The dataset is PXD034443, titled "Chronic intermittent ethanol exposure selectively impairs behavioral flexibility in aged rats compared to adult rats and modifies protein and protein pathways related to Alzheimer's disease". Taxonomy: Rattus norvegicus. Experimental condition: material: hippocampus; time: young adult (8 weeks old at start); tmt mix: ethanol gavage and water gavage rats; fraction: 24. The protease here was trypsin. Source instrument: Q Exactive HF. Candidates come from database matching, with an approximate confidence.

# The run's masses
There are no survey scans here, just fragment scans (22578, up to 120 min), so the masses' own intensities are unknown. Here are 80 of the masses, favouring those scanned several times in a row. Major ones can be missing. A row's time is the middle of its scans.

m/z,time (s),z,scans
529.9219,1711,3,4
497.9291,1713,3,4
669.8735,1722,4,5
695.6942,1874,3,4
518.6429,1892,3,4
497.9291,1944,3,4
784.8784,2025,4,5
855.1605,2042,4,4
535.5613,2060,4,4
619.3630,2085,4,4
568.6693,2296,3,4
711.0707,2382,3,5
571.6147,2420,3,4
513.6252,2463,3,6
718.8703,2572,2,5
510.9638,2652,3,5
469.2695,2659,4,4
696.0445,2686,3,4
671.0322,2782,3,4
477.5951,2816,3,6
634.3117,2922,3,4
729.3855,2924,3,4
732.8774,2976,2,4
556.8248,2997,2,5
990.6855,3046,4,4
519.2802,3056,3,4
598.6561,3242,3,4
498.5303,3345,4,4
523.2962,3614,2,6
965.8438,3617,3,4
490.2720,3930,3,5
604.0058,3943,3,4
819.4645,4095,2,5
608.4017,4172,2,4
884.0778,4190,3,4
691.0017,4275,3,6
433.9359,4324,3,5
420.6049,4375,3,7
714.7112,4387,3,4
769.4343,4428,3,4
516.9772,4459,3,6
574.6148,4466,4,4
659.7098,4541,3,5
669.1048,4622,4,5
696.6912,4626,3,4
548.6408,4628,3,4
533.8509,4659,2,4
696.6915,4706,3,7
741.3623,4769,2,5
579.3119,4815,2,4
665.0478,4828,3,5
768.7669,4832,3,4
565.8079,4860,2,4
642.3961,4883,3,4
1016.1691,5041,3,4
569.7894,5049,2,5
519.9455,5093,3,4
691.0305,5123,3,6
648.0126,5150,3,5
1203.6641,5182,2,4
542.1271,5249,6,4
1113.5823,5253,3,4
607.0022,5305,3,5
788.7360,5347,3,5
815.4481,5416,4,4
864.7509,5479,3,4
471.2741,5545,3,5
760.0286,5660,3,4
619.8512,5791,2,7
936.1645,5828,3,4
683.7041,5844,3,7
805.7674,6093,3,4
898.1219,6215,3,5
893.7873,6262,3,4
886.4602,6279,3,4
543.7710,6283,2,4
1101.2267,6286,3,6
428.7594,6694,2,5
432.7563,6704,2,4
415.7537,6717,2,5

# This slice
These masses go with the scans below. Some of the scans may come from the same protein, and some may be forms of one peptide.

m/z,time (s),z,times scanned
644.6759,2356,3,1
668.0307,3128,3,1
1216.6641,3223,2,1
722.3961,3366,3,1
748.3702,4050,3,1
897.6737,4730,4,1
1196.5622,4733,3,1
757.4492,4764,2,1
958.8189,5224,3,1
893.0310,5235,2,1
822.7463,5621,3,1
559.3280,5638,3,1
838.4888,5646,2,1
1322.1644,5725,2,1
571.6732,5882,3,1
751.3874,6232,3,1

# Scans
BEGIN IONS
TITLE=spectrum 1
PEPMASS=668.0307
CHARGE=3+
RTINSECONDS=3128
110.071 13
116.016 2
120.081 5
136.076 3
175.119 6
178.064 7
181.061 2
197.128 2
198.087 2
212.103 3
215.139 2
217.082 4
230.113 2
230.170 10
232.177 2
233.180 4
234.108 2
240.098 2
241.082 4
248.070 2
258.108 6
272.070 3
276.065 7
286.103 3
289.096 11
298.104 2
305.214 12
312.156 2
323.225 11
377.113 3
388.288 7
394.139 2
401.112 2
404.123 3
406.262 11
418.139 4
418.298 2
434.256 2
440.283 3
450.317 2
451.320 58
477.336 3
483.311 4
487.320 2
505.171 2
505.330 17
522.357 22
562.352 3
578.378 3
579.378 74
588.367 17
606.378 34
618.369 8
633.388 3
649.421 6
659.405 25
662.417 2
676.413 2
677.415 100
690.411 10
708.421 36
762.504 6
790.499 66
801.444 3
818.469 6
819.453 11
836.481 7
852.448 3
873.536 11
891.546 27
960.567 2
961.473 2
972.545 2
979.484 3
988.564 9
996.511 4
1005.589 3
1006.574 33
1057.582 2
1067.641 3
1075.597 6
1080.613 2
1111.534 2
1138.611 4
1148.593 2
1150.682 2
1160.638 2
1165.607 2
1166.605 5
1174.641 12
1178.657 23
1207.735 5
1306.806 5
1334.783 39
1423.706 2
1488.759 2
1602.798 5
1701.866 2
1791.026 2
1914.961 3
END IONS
Best match: [+304.2071]-TVTALTDC[+57.0215]QEGAK[+304.2071]
Confidence: 99%
Not ruled out: nothing close
From: Neuritin (Nrn1, O08957)
Fragment ions: 677.415 is b(4) | 579.378 is y(3) | 790.499 is b(5) | 451.320 is y(1) | 708.421 is y(4) | 606.378 is b(3) | 1006.574 is b(7) | 891.546 is b(6) | 659.405 is b(4)-H2O | 522.357 is y(2) | 588.367 is b(3)-H2O | 505.330 is b(2) | 305.214 is cleaved tag | 406.262 is b(1) | 289.096 is internal C[+57.0215]Q | 819.453 is y(5)-NH3 | 873.536 is b(6)-H2O | 690.411 is y(4)-H2O | 988.564 is b(7)-H2O | 276.065 is internal DC[+57.0215] | 836.481 is y(5) | 649.421 is a(4) | 818.469 is y(5)-H2O | 258.108 is internal QE | 762.504 is a(5) | 1166.605 is b(8) | 217.082 is internal TD | 1138.611 is a(8) | 418.139 is internal C[+57.0215]QE | 996.511 is y(6) | 377.113 is internal TDC[+57.0215] | 979.484 is y(6)-NH3 | 404.123 is internal DC[+57.0215]Q | 562.352 is y(3)-NH3 | 578.378 is a(3) | 477.336 is a(2) | 1423.706 is b(10) | 487.320 is b(2)-H2O | 240.098 is internal QE-H2O | 1111.534 is y(7) | 197.128 is internal LT-H2O | 215.139 is internal LT | 230.113 is internal QE-CO | 248.070 is internal DC[+57.0215]-CO | 505.171 is internal TDC[+57.0215]Q | 1148.593 is b(8)-H2O

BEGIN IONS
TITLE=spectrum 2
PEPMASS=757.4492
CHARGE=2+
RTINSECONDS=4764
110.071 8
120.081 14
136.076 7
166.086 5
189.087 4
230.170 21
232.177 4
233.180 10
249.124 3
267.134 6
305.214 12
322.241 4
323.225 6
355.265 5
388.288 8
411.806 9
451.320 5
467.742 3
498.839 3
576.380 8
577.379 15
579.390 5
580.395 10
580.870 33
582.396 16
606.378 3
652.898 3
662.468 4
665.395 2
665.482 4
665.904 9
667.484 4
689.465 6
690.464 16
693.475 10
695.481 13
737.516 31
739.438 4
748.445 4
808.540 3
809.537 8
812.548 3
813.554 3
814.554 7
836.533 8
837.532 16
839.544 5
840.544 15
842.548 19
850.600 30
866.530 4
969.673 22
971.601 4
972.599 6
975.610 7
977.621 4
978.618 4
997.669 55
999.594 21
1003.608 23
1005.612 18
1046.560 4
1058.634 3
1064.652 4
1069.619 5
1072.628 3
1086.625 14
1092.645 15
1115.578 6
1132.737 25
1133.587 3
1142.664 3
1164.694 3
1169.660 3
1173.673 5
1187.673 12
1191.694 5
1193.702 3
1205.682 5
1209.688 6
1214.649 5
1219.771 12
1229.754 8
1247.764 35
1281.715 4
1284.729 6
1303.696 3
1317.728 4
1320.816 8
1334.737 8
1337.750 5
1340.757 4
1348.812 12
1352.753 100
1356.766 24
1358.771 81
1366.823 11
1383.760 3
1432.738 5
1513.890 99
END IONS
Best match: [+304.2071]-K[+304.2071]LFYSTF
Confidence: 95%
Not ruled out: nothing close
From: Enoyl-CoA hydratase, mitochondrial (Echs1, P14604)
Fragment ions: 1513.890 is p | 997.669 is b(3) | 1247.764 is b(5) | 580.870 is b(4)^2 | 737.516 is b(1) | 850.600 is b(2) | 969.673 is a(3) | 120.081 is imm(F) | 1219.771 is a(5) | 305.214 is cleaved tag | 1348.812 is b(6) | 665.904 is b(6)-H2O^2 | 1229.754 is b(5)-H2O | 1320.816 is a(6) | 136.076 is imm(Y) | 267.134 is y(2) | 166.086 is y(1) | 748.445 is p-H2O^2 | 249.124 is y(2)-H2O

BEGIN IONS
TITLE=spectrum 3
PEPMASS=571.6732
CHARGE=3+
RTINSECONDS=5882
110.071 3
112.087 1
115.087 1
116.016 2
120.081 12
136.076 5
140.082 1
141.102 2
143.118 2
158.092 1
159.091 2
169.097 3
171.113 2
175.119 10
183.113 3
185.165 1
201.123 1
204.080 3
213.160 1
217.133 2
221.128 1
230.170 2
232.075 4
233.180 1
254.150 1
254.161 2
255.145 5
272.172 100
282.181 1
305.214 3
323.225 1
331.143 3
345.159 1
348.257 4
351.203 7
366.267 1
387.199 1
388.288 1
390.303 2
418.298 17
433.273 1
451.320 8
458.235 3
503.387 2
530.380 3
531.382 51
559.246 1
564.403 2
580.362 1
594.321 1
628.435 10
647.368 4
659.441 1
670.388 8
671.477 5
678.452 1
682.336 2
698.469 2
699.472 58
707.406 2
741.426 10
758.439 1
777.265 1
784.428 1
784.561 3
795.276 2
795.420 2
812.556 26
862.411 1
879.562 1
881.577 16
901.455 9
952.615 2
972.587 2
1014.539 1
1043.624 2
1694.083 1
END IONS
Best match: [+304.2071]-LLPALC[+57.0215]AVLADPR
Confidence: 99%
Not ruled out: nothing close
From: Integrator complex assembly factor BRAT1 (Brat1, D3ZSM9)
Fragment ions: 272.172 is y(2) | 699.472 is b(4) | 531.382 is b(2) | 812.556 is b(5) | 418.298 is b(1) | 741.426 is y(7) | 628.435 is b(3) | 175.119 is y(1) | 901.455 is y(8) | 670.388 is y(6) | 671.477 is a(4) | 255.145 is y(2)-NH3 | 232.075 is internal C[+57.0215]A | 331.143 is internal C[+57.0215]AV | 305.214 is cleaved tag | 458.235 is y(4) | 169.097 is internal PA | 784.561 is a(5) | 204.080 is internal C[+57.0215]A-CO | 1043.624 is b(7) | 390.303 is a(1) | 143.118 is internal AV-CO | 972.587 is b(6) | 141.102 is internal PA-CO | 171.113 is internal AV | 254.161 is y(2)-H2O | 503.387 is a(2) | 185.165 is internal VL-CO | 158.092 is y(1)-NH3 | 345.159 is internal ALC[+57.0215] | 1014.539 is y(9) | 387.199 is y(3) | 282.181 is internal LPA | 213.160 is internal VL | 112.087 is imm(R-NH3)

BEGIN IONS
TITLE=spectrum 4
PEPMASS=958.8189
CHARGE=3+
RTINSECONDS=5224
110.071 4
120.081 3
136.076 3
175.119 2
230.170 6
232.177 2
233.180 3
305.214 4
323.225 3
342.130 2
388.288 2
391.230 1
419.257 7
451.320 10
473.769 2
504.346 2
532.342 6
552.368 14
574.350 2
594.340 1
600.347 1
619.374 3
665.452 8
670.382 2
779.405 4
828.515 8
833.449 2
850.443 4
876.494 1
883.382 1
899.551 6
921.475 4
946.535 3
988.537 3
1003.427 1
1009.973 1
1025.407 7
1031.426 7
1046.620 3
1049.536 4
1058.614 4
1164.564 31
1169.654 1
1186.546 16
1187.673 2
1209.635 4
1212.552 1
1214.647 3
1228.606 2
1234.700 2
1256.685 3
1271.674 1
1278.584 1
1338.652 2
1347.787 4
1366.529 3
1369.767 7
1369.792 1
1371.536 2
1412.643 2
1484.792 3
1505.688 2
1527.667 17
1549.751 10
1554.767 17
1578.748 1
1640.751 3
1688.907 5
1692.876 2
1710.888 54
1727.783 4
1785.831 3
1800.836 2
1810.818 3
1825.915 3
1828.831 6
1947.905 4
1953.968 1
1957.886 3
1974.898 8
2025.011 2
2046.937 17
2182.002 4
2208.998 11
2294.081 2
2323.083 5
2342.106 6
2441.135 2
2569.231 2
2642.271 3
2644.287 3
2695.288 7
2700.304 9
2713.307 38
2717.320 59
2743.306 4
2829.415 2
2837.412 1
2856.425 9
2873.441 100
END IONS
Best match: [+304.2071]-NISC[+57.0215]AAQDPEDLSTFAYITK[+304.2071] plus a sodium ion in place of a proton (+21.982 Da), site not determined
Confidence: 90%
Not ruled out: nothing close
From: Ankyrin repeat and sterile alpha motif domain-containing protein 1B (Anks1b, P0C6S7)
Fragment ions: 1710.888 is y(12) | 1164.564 is b(8) | 1527.667 is b(11) | 2046.937 is b(16) | 552.368 is y(2) | 451.320 is y(1) | 665.452 is y(3) | 828.515 is y(4) | 419.257 is b(1) | 1828.831 is b(14) | 899.551 is y(5) | 532.342 is b(2) | 2323.083 is b(18) | 850.443 is b(5) | 1049.536 is b(7) | 305.214 is cleaved tag | 921.475 is b(6) | 1727.783 is b(13) | 1347.787 is y(9) | 779.405 is b(4) | 619.374 is b(3) | 1825.915 is y(13) | 1810.818 is b(14)-H2O | 1957.886 is b(15)-H2O | 1046.620 is y(6) | 136.076 is imm(Y) | 120.081 is imm(F) | 1640.751 is b(12) | 504.346 is a(2) | 2025.011 is y(15) | 1412.643 is b(10) | 1234.700 is y(8) | 1692.876 is y(12)-H2O | 1800.836 is a(14) | 1228.606 is y(19)^2 | 1953.968 is y(14)

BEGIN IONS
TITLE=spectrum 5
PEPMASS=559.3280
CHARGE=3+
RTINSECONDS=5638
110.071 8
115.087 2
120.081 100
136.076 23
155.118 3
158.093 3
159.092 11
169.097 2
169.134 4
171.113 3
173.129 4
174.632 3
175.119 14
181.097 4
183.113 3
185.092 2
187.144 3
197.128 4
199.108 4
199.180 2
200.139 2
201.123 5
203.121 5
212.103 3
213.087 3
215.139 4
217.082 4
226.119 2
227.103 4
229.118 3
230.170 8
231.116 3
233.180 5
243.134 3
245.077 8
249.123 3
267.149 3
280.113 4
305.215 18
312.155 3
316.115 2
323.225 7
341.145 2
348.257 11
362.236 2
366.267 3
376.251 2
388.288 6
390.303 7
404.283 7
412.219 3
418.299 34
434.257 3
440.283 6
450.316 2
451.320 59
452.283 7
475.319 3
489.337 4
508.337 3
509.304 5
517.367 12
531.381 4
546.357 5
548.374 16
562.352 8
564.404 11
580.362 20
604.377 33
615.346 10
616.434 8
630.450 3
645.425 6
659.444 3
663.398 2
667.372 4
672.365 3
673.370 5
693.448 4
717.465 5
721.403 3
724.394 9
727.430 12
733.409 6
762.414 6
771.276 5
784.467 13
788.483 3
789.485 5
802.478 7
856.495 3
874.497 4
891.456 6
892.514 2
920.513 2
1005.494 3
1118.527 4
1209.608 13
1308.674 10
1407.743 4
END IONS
Best match: [+304.2071]-LWPTFFEK[+304.2071]
Confidence: 99%
Not ruled out: nothing close
From: aldose reductase (rCG_27939, A6IEL9)
Fragment ions: 120.081 is imm(F) | 451.320 is y(1) | 418.299 is b(1) | 604.377 is b(2) | 580.362 is y(2) | 305.215 is cleaved tag | 784.467 is b(4)-H2O | 727.430 is y(3) | 159.092 is imm(W) | 562.352 is y(2)-H2O | 802.478 is b(4) | 390.303 is a(1) | 181.097 is internal PT-H2O | 199.108 is internal PT | 874.497 is y(4) | 171.113 is internal PT-CO | 856.495 is y(4)-H2O | 249.123 is internal TF

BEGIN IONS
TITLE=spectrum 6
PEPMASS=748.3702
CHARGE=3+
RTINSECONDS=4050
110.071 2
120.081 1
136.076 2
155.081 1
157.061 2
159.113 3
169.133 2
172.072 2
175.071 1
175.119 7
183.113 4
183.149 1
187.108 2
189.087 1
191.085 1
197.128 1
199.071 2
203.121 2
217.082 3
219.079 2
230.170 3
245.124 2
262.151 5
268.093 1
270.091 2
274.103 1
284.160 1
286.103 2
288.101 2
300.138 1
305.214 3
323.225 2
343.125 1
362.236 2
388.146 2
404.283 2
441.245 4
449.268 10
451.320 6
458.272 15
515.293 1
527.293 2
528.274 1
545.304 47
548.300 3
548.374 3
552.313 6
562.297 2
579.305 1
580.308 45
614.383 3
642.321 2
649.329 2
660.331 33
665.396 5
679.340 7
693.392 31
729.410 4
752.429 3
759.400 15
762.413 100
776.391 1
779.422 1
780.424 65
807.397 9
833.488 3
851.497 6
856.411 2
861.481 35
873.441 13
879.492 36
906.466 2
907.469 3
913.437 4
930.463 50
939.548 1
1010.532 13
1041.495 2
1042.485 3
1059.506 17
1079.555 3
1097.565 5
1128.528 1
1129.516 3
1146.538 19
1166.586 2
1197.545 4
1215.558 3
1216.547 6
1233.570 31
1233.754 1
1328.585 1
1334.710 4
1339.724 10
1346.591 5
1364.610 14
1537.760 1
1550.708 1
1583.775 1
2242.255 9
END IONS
Best match: [+304.2071]-GSMISVMSSEGNVDSPVSR
Confidence: 99%
Not ruled out: nothing close
From: Neurofibromin (Nf1, P97526)
Fragment ions: 762.413 is b(5)-H2O | 780.424 is b(5) | 930.463 is y(9) | 545.304 is y(5) | 580.308 is b(3) | 879.492 is b(6) | 861.481 is b(6)-H2O | 660.331 is y(6) | 693.392 is b(4) | 1233.570 is y(12) | 1146.538 is y(11) | 1059.506 is y(10) | 458.272 is y(4) | 759.400 is y(7) | 1364.610 is y(13) | 1010.532 is b(7) | 873.441 is y(8) | 449.268 is b(2) | 175.119 is y(1) | 1216.547 is y(12)-NH3 | 851.497 is a(6) | 552.313 is a(3) | 1097.565 is b(8) | 262.151 is y(2) | 1346.591 is y(13)-H2O | 665.396 is a(4) | 913.437 is y(9)-NH3 | 441.245 is y(4)-NH3 | 1042.485 is y(10)-NH3 | 1129.516 is y(11)-NH3 | 159.113 is internal SV-CO | 217.082 is internal SE | 1079.555 is b(8)-H2O | 305.214 is cleaved tag | 752.429 is a(5) | 1215.558 is y(12)-H2O | 219.079 is internal SM | 1041.495 is y(10)-H2O | 187.108 is internal SV | 856.411 is y(8)-NH3 | 157.061 is internal SS-H2O | 362.236 is b(1) | 169.133 is internal PV-CO | 245.124 is y(2)-NH3 | 562.297 is b(3)-H2O | 527.293 is y(5)-H2O | 388.146 is internal SEGN | 1166.586 is b(9)-H2O | 199.071 is internal SE-H2O | 642.321 is y(6)-H2O | 172.072 is internal GN | 197.128 is internal PV | 1550.708 is y(15) | 189.087 is internal SE-CO | 1583.775 is b(13) | 1128.528 is y(11)-H2O | 528.274 is y(5)-NH3 | 274.103 is internal SEG | 175.071 is internal SS | 191.085 is internal SM-CO | 284.160 is internal SPV

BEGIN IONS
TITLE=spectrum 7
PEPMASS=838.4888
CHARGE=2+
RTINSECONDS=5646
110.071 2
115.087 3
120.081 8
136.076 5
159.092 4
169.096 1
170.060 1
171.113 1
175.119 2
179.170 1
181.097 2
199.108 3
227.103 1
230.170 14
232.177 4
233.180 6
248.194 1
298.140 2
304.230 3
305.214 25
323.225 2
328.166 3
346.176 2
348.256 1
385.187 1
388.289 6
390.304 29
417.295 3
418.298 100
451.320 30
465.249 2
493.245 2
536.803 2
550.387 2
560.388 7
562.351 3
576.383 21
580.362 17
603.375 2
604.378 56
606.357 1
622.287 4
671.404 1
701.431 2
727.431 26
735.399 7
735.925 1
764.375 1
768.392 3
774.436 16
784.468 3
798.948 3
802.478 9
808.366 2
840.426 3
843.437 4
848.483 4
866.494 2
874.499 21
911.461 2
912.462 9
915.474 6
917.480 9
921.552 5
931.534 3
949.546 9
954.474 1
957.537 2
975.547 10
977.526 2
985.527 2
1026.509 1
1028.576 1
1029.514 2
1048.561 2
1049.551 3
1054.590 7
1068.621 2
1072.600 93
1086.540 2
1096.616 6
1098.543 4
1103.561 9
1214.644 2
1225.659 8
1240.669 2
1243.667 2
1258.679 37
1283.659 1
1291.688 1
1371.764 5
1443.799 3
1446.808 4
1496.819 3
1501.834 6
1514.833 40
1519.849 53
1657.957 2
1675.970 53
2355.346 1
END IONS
The same neutral mass as scan 5, in a different charge state and at about the same time. Recurring here: scan 5's b(1), b(2), b(4), y(1), y(2), y(3) and y(4).
Best match: [+304.2071]-LWPTFFEK[+304.2071]
Confidence: 99%
Not ruled out: nothing close
From: aldose reductase (rCG_27939, A6IEL9)
Fragment ions: 418.298 is b(1) | 1072.600 is y(6) | 604.378 is b(2) | 1675.970 is p | 1258.679 is y(7) | 451.320 is y(1) | 390.304 is a(1) | 727.431 is y(3) | 305.214 is cleaved tag | 576.383 is a(2) | 874.499 is y(4) | 580.362 is y(2) | 975.547 is y(5) | 802.478 is b(4) | 949.546 is b(5) | 120.081 is imm(F) | 1225.659 is b(7) | 1054.590 is y(6)-H2O | 1096.616 is b(6) | 921.552 is a(5) | 159.092 is imm(W) | 622.287 is internal PTFFE | 931.534 is b(5)-H2O | 199.108 is internal PT | 784.468 is b(4)-H2O | 328.166 is internal PTF-H2O | 562.351 is y(2)-H2O | 701.431 is b(3) | 346.176 is internal PTF | 1068.621 is a(6) | 493.245 is internal PTFF | 1240.669 is y(7)-H2O | 181.097 is internal PT-H2O | 536.803 is y(6)^2 | 957.537 is y(5)-H2O | 171.113 is internal PT-CO | 385.187 is internal WPT

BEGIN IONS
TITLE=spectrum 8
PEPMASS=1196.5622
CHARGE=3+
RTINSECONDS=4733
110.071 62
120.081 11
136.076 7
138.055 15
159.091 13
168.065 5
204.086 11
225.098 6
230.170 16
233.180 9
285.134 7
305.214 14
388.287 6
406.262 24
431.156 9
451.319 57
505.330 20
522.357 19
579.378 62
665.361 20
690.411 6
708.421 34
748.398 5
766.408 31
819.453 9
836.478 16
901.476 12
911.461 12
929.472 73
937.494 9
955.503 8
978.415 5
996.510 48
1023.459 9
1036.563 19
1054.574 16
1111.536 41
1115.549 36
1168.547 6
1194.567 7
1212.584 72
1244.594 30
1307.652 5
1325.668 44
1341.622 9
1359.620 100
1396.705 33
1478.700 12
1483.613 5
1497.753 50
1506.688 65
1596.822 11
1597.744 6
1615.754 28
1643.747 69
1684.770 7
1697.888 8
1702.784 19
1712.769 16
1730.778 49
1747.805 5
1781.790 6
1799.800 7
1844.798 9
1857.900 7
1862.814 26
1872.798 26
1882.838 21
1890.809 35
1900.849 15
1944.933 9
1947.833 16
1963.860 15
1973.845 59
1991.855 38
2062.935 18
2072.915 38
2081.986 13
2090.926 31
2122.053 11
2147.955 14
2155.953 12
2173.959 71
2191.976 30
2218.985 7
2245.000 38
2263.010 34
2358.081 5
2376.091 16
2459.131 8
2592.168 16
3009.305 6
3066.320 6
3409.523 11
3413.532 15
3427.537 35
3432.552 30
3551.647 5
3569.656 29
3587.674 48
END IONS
Relative to scan 1, the neutral mass is about 1585.59 Da heavier. Recurring here: that scan's b(2), y(1), y(2), y(3), y(4), y(5), y(6) and y(7). Shifted by that mass: scan 1's b(3) to 2191.976 (b(15) here), b(4) to 2263.010 (b(16) here), b(5) to 2376.091 (b(17) here), b(7) to 2592.168 (b(19) here), b(10) to 3009.305 (b(22) here).
Best match: [+304.2071]-TVC[+57.0215]TYWEDFHSC[+57.0215]TVTALTDC[+57.0215]QEGAK[+304.2071]
Confidence: 99%
Not ruled out: nothing close
From: Neuritin (Nrn1, O08957)
Fragment ions: 1359.620 is b(8) | 929.472 is b(5) | 1212.584 is y(8) | 2173.959 is b(15)-H2O | 1643.747 is b(10) | 1506.688 is b(9) | 110.071 is imm(H) | 579.378 is y(3) | 1973.845 is b(13)-H2O | 451.319 is y(1) | 1497.753 is y(11) | 1730.778 is b(11) | 3587.674 is p | 996.510 is y(6) | 1325.668 is y(9) | 1111.536 is y(7) | 1991.855 is b(13) | 2072.915 is b(14)-H2O | 2245.000 is b(16)-H2O | 1115.549 is b(6) | 1890.809 is b(12) | 708.421 is y(4) | 2263.010 is b(16) | 1396.705 is y(10) | 766.408 is b(4) | 2090.926 is b(14) | 1244.594 is b(7) | 2191.976 is b(15) | 1615.754 is a(10) | 1872.798 is b(12)-H2O | 1862.814 is a(12) | 406.262 is b(1) | 505.330 is b(2) | 665.361 is b(3) | 1702.784 is a(11) | 522.357 is y(2) | 2062.935 is a(14) | 2376.091 is b(17) | 1712.769 is b(11)-H2O | 2592.168 is b(19) | 836.478 is y(5) | 1963.860 is a(13) | 305.214 is cleaved tag | 2081.986 is y(16) | 159.091 is imm(W) | 901.476 is a(5) | 911.461 is b(5)-H2O | 1478.700 is a(9) | 1596.822 is y(12) | 120.081 is imm(F) | 819.453 is y(5)-NH3 | 1944.933 is y(15) | 431.156 is internal WED | 2459.131 is b(18)-H2O | 136.076 is imm(Y) | 1194.567 is y(8)-H2O | 285.134 is internal FH | 1857.900 is y(14) | 690.411 is y(4)-H2O | 3066.320 is b(23) | 3009.305 is b(22) | 225.098 is internal HS | 1307.652 is y(9)-H2O | 748.398 is b(4)-H2O | 2358.081 is b(17)-H2O

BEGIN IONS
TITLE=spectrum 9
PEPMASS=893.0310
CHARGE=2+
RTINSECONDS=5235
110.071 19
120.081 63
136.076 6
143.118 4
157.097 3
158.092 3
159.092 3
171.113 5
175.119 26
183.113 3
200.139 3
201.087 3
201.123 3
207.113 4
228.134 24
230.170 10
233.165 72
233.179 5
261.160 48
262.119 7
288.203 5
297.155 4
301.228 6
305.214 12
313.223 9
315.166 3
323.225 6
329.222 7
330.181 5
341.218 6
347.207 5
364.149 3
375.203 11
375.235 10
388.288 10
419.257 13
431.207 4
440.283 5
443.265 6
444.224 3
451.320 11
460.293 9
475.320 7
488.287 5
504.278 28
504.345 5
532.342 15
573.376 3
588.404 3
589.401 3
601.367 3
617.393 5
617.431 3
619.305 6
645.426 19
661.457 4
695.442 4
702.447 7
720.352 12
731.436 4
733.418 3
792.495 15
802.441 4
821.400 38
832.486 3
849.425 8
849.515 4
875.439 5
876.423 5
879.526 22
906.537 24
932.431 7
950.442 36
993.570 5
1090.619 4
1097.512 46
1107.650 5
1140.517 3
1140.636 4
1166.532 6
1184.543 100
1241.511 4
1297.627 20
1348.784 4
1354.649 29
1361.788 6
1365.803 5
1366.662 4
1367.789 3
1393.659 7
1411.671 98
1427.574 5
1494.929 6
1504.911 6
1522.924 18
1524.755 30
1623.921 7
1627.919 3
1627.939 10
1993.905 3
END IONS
Best match: [+304.2071]-NLLFNPSK[+304.2071]PF
Confidence: 99%
Not ruled out: nothing close
From: Neurofibromin (Nf1, P97526)
Fragment ions: 120.081 is imm(F) | 906.537 is b(5) | 879.526 is y(5) | 645.426 is b(3) | 1522.924 is b(8) | 532.342 is b(2) | 792.495 is b(4) | 419.257 is b(1) | 305.214 is cleaved tag | 1494.929 is a(8) | 1504.911 is b(8)-H2O | 993.570 is y(6) | 488.287 is y(6)-H2O^2 | 504.345 is a(2) | 695.442 is y(3) | 1348.784 is y(9)-H2O | 1140.636 is y(7) | 1090.619 is b(7) | 617.431 is a(3)

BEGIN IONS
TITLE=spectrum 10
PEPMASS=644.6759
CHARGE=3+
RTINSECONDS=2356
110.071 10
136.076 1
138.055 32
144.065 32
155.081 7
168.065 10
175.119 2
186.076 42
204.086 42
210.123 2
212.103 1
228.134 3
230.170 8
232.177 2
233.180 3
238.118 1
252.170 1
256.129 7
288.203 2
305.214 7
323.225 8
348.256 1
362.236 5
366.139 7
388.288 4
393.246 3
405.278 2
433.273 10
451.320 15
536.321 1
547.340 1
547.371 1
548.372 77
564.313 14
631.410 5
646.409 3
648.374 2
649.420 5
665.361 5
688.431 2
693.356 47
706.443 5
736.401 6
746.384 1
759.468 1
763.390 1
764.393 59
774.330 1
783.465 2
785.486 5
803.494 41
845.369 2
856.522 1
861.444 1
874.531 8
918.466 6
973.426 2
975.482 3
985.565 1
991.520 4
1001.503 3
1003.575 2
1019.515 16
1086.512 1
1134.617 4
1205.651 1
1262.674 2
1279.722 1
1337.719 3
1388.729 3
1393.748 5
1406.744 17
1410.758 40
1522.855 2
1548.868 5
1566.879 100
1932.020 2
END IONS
Best match: [+304.2071]-GAMEAPGT[+365.1322]PK[+304.2071]
Confidence: 90%
Not ruled out: nothing close
From: Proline-rich transmembrane protein 3 (Prrt3, D3ZWQ0)
Fragment ions: 1566.879 is Y0 | 548.372 is y(2) | 764.393 is b(5) | 693.356 is b(4) | 186.076 is oxonium HexNAc-H2O | 204.086 is oxonium HexNAc | 803.494 is y(5) | 144.065 is oxonium HexNAc fragment | 138.055 is oxonium HexNAc fragment | 1019.515 is b(8) | 451.320 is y(1) | 564.313 is b(3) | 433.273 is b(2) | 168.065 is oxonium HexNAc-2H2O | 874.531 is y(6) | 366.139 is oxonium HexHexNAc | 305.214 is cleaved tag | 256.129 is internal PGT | 155.081 is internal PG | 736.401 is a(5) | 918.466 is b(7) | 706.443 is y(4) | 665.361 is a(4) | 649.420 is y(3) | 785.486 is y(5)-H2O | 631.410 is y(3)-H2O | 362.236 is b(1) | 1134.617 is y(8) | 991.520 is a(8) | 1001.503 is b(8)-H2O | 393.246 is y(5)-H2O^2 | 1003.575 is y(7) | 688.431 is y(4)-H2O | 405.278 is a(2) | 1932.020 is p | 536.321 is a(3) | 861.444 is b(6) | 856.522 is y(6)-H2O | 238.118 is internal PGT-H2O | 746.384 is b(5)-H2O | 1205.651 is y(9) | 985.565 is y(7)-H2O

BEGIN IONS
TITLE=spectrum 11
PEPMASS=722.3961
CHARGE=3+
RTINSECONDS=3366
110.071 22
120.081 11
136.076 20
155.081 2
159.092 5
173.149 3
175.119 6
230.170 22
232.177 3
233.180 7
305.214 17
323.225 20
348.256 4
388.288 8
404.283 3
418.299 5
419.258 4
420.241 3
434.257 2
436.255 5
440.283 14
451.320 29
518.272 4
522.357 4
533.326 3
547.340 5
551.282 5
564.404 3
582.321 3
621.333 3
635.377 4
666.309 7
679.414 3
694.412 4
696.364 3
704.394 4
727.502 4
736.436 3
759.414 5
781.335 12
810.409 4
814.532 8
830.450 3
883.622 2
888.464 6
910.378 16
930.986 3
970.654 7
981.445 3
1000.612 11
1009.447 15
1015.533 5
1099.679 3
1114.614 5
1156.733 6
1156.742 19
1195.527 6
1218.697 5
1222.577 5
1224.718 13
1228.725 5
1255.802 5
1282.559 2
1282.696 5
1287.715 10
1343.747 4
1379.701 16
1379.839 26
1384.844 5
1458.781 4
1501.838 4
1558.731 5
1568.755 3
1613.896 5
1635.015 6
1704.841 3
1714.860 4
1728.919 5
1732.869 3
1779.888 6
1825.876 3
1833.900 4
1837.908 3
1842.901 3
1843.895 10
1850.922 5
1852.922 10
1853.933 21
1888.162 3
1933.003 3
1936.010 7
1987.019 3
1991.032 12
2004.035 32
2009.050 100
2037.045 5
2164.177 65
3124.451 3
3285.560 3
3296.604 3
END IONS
Best match: [+304.2071]-MDDDEVWSK[+304.2071]K[+304.2071]
Confidence: 99%
Not ruled out: nothing close
From: Metabotropic glutamate receptor 5 (Grm5, P31424)
Fragment ions: 451.320 is y(1) | 305.214 is cleaved tag | 910.378 is b(5) | 1009.447 is b(6) | 781.335 is b(4) | 970.654 is y(3) | 666.309 is b(3) | 1195.527 is b(7) | 1156.733 is y(4) | 1384.844 is y(6) | 551.282 is b(2) | 159.092 is imm(W) | 1255.802 is y(5) | 436.255 is b(1) | 1714.860 is b(9) | 981.445 is a(6) | 1282.559 is b(8) | 883.622 is y(2)

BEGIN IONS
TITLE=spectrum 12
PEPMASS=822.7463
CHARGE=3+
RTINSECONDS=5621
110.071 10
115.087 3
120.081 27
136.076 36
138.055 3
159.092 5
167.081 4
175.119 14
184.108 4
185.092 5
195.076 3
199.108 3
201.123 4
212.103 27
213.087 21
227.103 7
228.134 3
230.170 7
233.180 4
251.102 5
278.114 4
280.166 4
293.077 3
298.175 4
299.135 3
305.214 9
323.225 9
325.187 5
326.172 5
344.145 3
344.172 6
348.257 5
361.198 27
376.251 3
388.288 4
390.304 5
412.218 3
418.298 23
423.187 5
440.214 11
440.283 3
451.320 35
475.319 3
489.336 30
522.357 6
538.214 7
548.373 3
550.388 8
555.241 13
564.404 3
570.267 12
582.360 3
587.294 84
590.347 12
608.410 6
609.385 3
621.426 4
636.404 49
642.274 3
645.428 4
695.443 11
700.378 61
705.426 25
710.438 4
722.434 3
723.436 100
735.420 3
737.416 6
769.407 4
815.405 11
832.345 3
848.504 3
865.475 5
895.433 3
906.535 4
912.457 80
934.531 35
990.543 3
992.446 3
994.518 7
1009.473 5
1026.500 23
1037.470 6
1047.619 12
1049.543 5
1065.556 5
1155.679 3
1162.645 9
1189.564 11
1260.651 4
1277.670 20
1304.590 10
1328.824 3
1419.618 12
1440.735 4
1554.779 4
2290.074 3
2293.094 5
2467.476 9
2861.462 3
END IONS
Best match: [+304.2071]-LAFSPNLDDYNPDIPEWR
Confidence: 99%
Not ruled out: nothing close
From: Sortilin-related VPS10 domain containing receptor 1 (Sorcs1, A0A8I6AEA1)
Fragment ions: 723.436 is b(4) | 587.294 is y(4) | 912.457 is y(7) | 700.378 is y(5) | 636.404 is b(3) | 136.076 is imm(Y) | 934.531 is b(6) | 489.336 is b(2) | 361.198 is y(2) | 120.081 is imm(F) | 212.103 is internal PN | 705.426 is b(4)-H2O | 418.298 is b(1) | 1026.500 is y(8) | 213.087 is internal PD | 1277.670 is b(9) | 175.119 is y(1) | 555.241 is internal PNLDD | 1047.619 is b(7) | 570.267 is y(4)-NH3 | 1419.618 is y(11) | 815.405 is y(6) | 1189.564 is y(9) | 695.443 is a(4) | 440.214 is internal PNLD | 1304.590 is y(10) | 305.214 is cleaved tag | 1162.645 is b(8) | 227.103 is internal PE | 608.410 is a(3) | 344.172 is y(2)-NH3 | 159.092 is imm(W) | 390.304 is a(1) | 185.092 is internal SP | 326.172 is internal PDI | 325.187 is internal PNL | 1009.473 is y(8)-NH3 | 1440.735 is b(10) | 278.114 is internal YN | 1260.651 is b(9)-NH3 | 167.081 is internal SP-H2O | 184.108 is internal PN-CO | 1554.779 is b(11) | 906.535 is a(6) | 199.108 is internal PE-CO | 344.145 is internal LDD | 299.135 is internal SPN | 228.134 is internal NL | 412.218 is internal SPNL | 895.433 is y(7)-NH3

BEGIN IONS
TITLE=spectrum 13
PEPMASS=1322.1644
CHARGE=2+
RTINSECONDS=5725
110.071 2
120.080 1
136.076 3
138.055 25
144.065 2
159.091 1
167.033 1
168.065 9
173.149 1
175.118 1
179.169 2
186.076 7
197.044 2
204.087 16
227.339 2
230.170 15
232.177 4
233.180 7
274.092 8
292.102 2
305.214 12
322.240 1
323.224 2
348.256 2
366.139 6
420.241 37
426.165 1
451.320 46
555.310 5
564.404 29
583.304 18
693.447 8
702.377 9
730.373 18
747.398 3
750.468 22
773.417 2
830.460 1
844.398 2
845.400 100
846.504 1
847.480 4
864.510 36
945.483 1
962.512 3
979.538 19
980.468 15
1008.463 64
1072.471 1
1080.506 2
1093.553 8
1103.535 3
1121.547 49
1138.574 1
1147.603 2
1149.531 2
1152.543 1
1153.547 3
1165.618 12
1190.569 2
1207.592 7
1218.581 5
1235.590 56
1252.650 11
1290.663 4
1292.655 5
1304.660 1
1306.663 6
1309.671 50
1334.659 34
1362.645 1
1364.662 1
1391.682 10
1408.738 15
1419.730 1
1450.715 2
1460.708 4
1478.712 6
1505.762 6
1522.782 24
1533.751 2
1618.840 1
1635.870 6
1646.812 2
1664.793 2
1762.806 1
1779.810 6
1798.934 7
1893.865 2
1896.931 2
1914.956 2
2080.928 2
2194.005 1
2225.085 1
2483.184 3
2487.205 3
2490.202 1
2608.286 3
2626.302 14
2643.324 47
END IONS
Best match: [+304.2071]-DYFDYINVGSWDNGELK[+304.2071]
Confidence: 99%
Not ruled out: nothing close
From: Metabotropic glutamate receptor 5 (Grm5, P31424)
Fragment ions: 845.400 is b(4) | 1008.463 is b(5) | 1235.590 is b(7) | 1309.671 is y(9) | 1121.547 is b(6) | 2643.324 is p | 451.320 is y(1) | 420.241 is b(1) | 864.510 is y(5) | 1334.659 is b(8) | 564.404 is y(2) | 1522.782 is y(11) | 750.468 is y(4) | 979.538 is y(6) | 730.373 is b(3) | 583.304 is b(2) | 1408.738 is y(10) | 980.468 is a(5) | 1165.618 is y(7) | 305.214 is cleaved tag | 1252.650 is y(8) | 1391.682 is b(9) | 702.377 is a(3) | 1093.553 is a(6) | 693.447 is y(3) | 1798.934 is y(13) | 1207.592 is a(7) | 1635.870 is y(12) | 1505.762 is y(11)-NH3 | 1779.810 is b(12) | 1478.712 is b(10) | 1306.663 is a(8) | 555.310 is a(2) | 1292.655 is y(9)-NH3 | 847.480 is y(5)-NH3 | 1460.708 is b(10)-H2O | 1103.535 is b(6)-H2O | 136.076 is imm(Y) | 962.512 is y(6)-NH3 | 1893.865 is b(13) | 1147.603 is y(7)-H2O | 1450.715 is a(10) | 1664.793 is b(11) | 1896.931 is y(14)-NH3 | 1618.840 is y(12)-NH3 | 159.091 is imm(W) | 426.165 is internal YFD | 846.504 is y(5)-H2O | 1762.806 is b(12)-NH3 | 120.080 is imm(F)

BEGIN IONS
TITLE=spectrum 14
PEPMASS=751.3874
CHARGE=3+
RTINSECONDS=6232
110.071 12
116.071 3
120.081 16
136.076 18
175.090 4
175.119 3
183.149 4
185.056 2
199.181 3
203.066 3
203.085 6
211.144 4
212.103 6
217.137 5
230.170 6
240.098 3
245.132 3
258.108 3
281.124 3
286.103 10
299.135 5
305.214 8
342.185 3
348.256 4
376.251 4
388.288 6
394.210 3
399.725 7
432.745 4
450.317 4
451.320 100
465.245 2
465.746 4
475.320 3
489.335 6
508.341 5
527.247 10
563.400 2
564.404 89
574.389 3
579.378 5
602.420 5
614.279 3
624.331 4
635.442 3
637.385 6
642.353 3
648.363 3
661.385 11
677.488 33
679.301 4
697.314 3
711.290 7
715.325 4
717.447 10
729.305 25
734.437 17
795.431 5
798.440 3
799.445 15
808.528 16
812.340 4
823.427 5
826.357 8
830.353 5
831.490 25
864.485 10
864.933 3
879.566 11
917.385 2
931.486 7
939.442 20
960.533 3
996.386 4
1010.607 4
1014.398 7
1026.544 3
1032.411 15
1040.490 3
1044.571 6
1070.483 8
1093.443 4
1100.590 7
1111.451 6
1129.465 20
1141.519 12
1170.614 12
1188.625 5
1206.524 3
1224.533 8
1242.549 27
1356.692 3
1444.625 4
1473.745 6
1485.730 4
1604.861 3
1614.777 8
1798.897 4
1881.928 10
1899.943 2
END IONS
Best match: DSTPNSLDSDPLMAMLLK[+304.2071]
Confidence: 99%
Not ruled out: nothing close
From: Neuron navigator 1 (Nav1, D4A5I4)
Fragment ions: 451.320 is y(1) | 564.404 is y(2) | 677.488 is y(3) | 1242.549 is b(12) | 1129.465 is b(11) | 808.528 is y(4) | 1032.411 is b(10) | 879.566 is y(5) | 286.103 is b(3)-H2O | 527.247 is internal PNSLD | 305.214 is cleaved tag | 1224.533 is b(12)-H2O | 1014.398 is b(10)-H2O | 212.103 is internal PN | 1111.451 is b(11)-H2O | 203.085 is internal MA | 299.135 is internal PNS | 830.353 is b(8) | 217.137 is internal LM-CO | 1444.625 is b(14) | 715.325 is b(7) | 211.144 is internal PL | 183.149 is internal PL-CO | 812.340 is b(8)-H2O | 1010.607 is y(6) | 175.090 is internal MA-CO | 614.279 is internal PNSLDS | 245.132 is internal LM | 697.314 is b(7)-H2O | 203.066 is b(2) | 342.185 is internal PLM | 281.124 is internal PNS-H2O | 185.056 is b(2)-H2O | 917.385 is b(9)

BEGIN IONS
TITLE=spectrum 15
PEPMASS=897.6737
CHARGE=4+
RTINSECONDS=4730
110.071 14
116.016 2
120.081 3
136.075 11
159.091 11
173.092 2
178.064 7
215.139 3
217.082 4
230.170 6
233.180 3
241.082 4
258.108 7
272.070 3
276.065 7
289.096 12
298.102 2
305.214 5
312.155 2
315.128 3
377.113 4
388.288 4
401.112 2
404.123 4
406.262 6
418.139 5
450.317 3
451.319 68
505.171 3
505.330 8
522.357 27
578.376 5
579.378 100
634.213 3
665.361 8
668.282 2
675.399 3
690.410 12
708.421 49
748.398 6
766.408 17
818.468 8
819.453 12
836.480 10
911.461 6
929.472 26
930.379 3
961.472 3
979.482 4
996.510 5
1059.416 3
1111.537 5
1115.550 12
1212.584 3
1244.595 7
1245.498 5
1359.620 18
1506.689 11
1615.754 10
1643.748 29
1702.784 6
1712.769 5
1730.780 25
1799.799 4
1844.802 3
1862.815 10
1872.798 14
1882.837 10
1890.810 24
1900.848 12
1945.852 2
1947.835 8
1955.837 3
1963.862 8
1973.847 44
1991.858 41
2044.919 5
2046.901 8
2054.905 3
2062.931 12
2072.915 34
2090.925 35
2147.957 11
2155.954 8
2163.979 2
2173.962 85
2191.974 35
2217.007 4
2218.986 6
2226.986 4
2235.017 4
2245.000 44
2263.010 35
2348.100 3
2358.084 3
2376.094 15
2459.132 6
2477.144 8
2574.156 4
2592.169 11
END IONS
Same neutral mass as scan 8, at another charge and at about the same time. The peaks in common include that scan's y(1), y(2), y(3), y(4), y(5), y(6), y(7) and y(8).
Best match: [+304.2071]-TVC[+57.0215]TYWEDFHSC[+57.0215]TVTALTDC[+57.0215]QEGAK[+304.2071]
Confidence: 99%
Not ruled out: nothing close
From: Neuritin (Nrn1, O08957)
Fragment ions: 579.378 is y(3) | 2173.962 is b(15)-H2O | 451.319 is y(1) | 708.421 is y(4) | 2245.000 is b(16)-H2O | 1973.847 is b(13)-H2O | 1991.858 is b(13) | 2090.925 is b(14) | 2263.010 is b(16) | 2191.974 is b(15) | 2072.915 is b(14)-H2O | 1643.748 is b(10) | 522.357 is y(2) | 929.472 is b(5) | 1730.780 is b(11) | 1890.810 is b(12) | 1359.620 is b(8) | 766.408 is b(4) | 2376.094 is b(17) | 1872.798 is b(12)-H2O | 110.071 is imm(H) | 819.453 is y(5)-NH3 | 2062.931 is a(14) | 690.410 is y(4)-H2O | 1115.550 is b(6) | 289.096 is internal C[+57.0215]Q | 136.075 is imm(Y) | 1506.689 is b(9) | 159.091 is imm(W) | 2592.169 is b(19) | 836.480 is y(5) | 1615.754 is a(10) | 1862.815 is a(12) | 1963.862 is a(13) | 818.468 is y(5)-H2O | 505.330 is b(2) | 665.361 is b(3) | 2477.144 is b(18) | 1244.595 is b(7) | 276.065 is internal DC[+57.0215] | 258.108 is internal QE | 406.262 is b(1) | 748.398 is b(4)-H2O | 1702.784 is a(11) | 911.461 is b(5)-H2O | 2459.132 is b(18)-H2O | 305.214 is cleaved tag | 996.510 is y(6) | 418.139 is internal C[+57.0215]QE | 1712.769 is b(11)-H2O | 1111.537 is y(7) | 377.113 is internal TDC[+57.0215] | 2574.156 is b(19)-H2O | 217.082 is internal TD | 979.482 is y(6)-NH3 | 2235.017 is a(16) | 404.123 is internal DC[+57.0215]Q | 1212.584 is y(8) | 120.081 is imm(F) | 2348.100 is a(17) | 315.128 is internal QEG | 215.139 is internal LT | 505.171 is internal TDC[+57.0215]Q | 2358.084 is b(17)-H2O | 173.092 is internal TA | 2163.979 is a(15)

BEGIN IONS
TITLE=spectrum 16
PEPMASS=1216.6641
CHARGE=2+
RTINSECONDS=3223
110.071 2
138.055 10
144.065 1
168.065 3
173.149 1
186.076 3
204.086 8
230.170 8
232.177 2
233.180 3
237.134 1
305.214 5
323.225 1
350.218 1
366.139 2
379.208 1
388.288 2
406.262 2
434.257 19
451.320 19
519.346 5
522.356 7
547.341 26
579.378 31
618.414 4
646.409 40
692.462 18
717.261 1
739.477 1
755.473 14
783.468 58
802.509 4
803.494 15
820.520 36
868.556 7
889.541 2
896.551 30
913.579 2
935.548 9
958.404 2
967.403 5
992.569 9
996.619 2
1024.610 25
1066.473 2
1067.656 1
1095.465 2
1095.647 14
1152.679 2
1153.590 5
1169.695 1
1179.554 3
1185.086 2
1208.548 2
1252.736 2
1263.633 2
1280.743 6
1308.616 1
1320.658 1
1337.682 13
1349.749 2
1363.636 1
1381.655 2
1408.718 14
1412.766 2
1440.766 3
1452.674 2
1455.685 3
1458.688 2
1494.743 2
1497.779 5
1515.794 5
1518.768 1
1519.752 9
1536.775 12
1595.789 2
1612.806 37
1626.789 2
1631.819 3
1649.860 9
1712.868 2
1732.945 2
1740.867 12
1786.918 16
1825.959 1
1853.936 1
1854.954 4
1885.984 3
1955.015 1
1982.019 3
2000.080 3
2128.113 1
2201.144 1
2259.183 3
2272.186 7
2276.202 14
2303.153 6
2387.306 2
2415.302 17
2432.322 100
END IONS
Best match: no confident match

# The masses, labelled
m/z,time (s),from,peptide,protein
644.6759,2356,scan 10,[+304.2071]-GAMEAPGT[+365.1322]PK[+304.2071],Prrt3
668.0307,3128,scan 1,[+304.2071]-TVTALTDC[+57.0215]QEGAK[+304.2071],Nrn1
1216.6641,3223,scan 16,unknown,-
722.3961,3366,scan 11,[+304.2071]-MDDDEVWSK[+304.2071]K[+304.2071],Grm5
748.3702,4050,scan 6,[+304.2071]-GSMISVMSSEGNVDSPVSR,Nf1
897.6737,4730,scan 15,[+304.2071]-TVC[+57.0215]TYWEDFHSC[+57.0215]TVTALTDC[+57.0215]QEGAK[+304.2071],Nrn1
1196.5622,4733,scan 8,[+304.2071]-TVC[+57.0215]TYWEDFHSC[+57.0215]TVTALTDC[+57.0215]QEGAK[+304.2071],Nrn1
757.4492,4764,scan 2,[+304.2071]-K[+304.2071]LFYSTF,Echs1
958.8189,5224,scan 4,[+304.2071]-NISC[+57.0215]AAQDPEDLSTFAYITK[+304.2071] + a sodium ion in place of a proton (+21.982 Da) (site open),Anks1b
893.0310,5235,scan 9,[+304.2071]-NLLFNPSK[+304.2071]PF,Nf1
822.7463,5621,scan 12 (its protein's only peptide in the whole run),[+304.2071]-LAFSPNLDDYNPDIPEWR,Sorcs1 (rests on one peptide)
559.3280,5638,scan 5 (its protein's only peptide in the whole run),[+304.2071]-LWPTFFEK[+304.2071],aldose reductase (A6IEL9) (rests on one peptide)
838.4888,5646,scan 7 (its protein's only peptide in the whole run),[+304.2071]-LWPTFFEK[+304.2071],aldose reductase (A6IEL9) (rests on one peptide)
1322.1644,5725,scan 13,[+304.2071]-DYFDYINVGSWDNGELK[+304.2071],Grm5
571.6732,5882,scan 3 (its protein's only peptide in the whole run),[+304.2071]-LLPALC[+57.0215]AVLADPR,Brat1 (rests on one peptide)
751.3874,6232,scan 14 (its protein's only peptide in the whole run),DSTPNSLDSDPLMAMLLK[+304.2071],Nav1 (rests on one peptide)

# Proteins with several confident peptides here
- Scans 1, 8 and 15: 2 peptides of Neuritin (Nrn1, O08957). These scans cover residues 64-88 of its 142 residues.
- Scans 6 and 9: 2 peptides of Neurofibromin (Nf1, P97526). These scans cover residues 355-364 and 877-895 of its 2820 residues.
- Scans 11 and 13: 2 peptides of Metabotropic glutamate receptor 5 (Grm5, P31424). These scans cover residues 476-502 of its 1203 residues.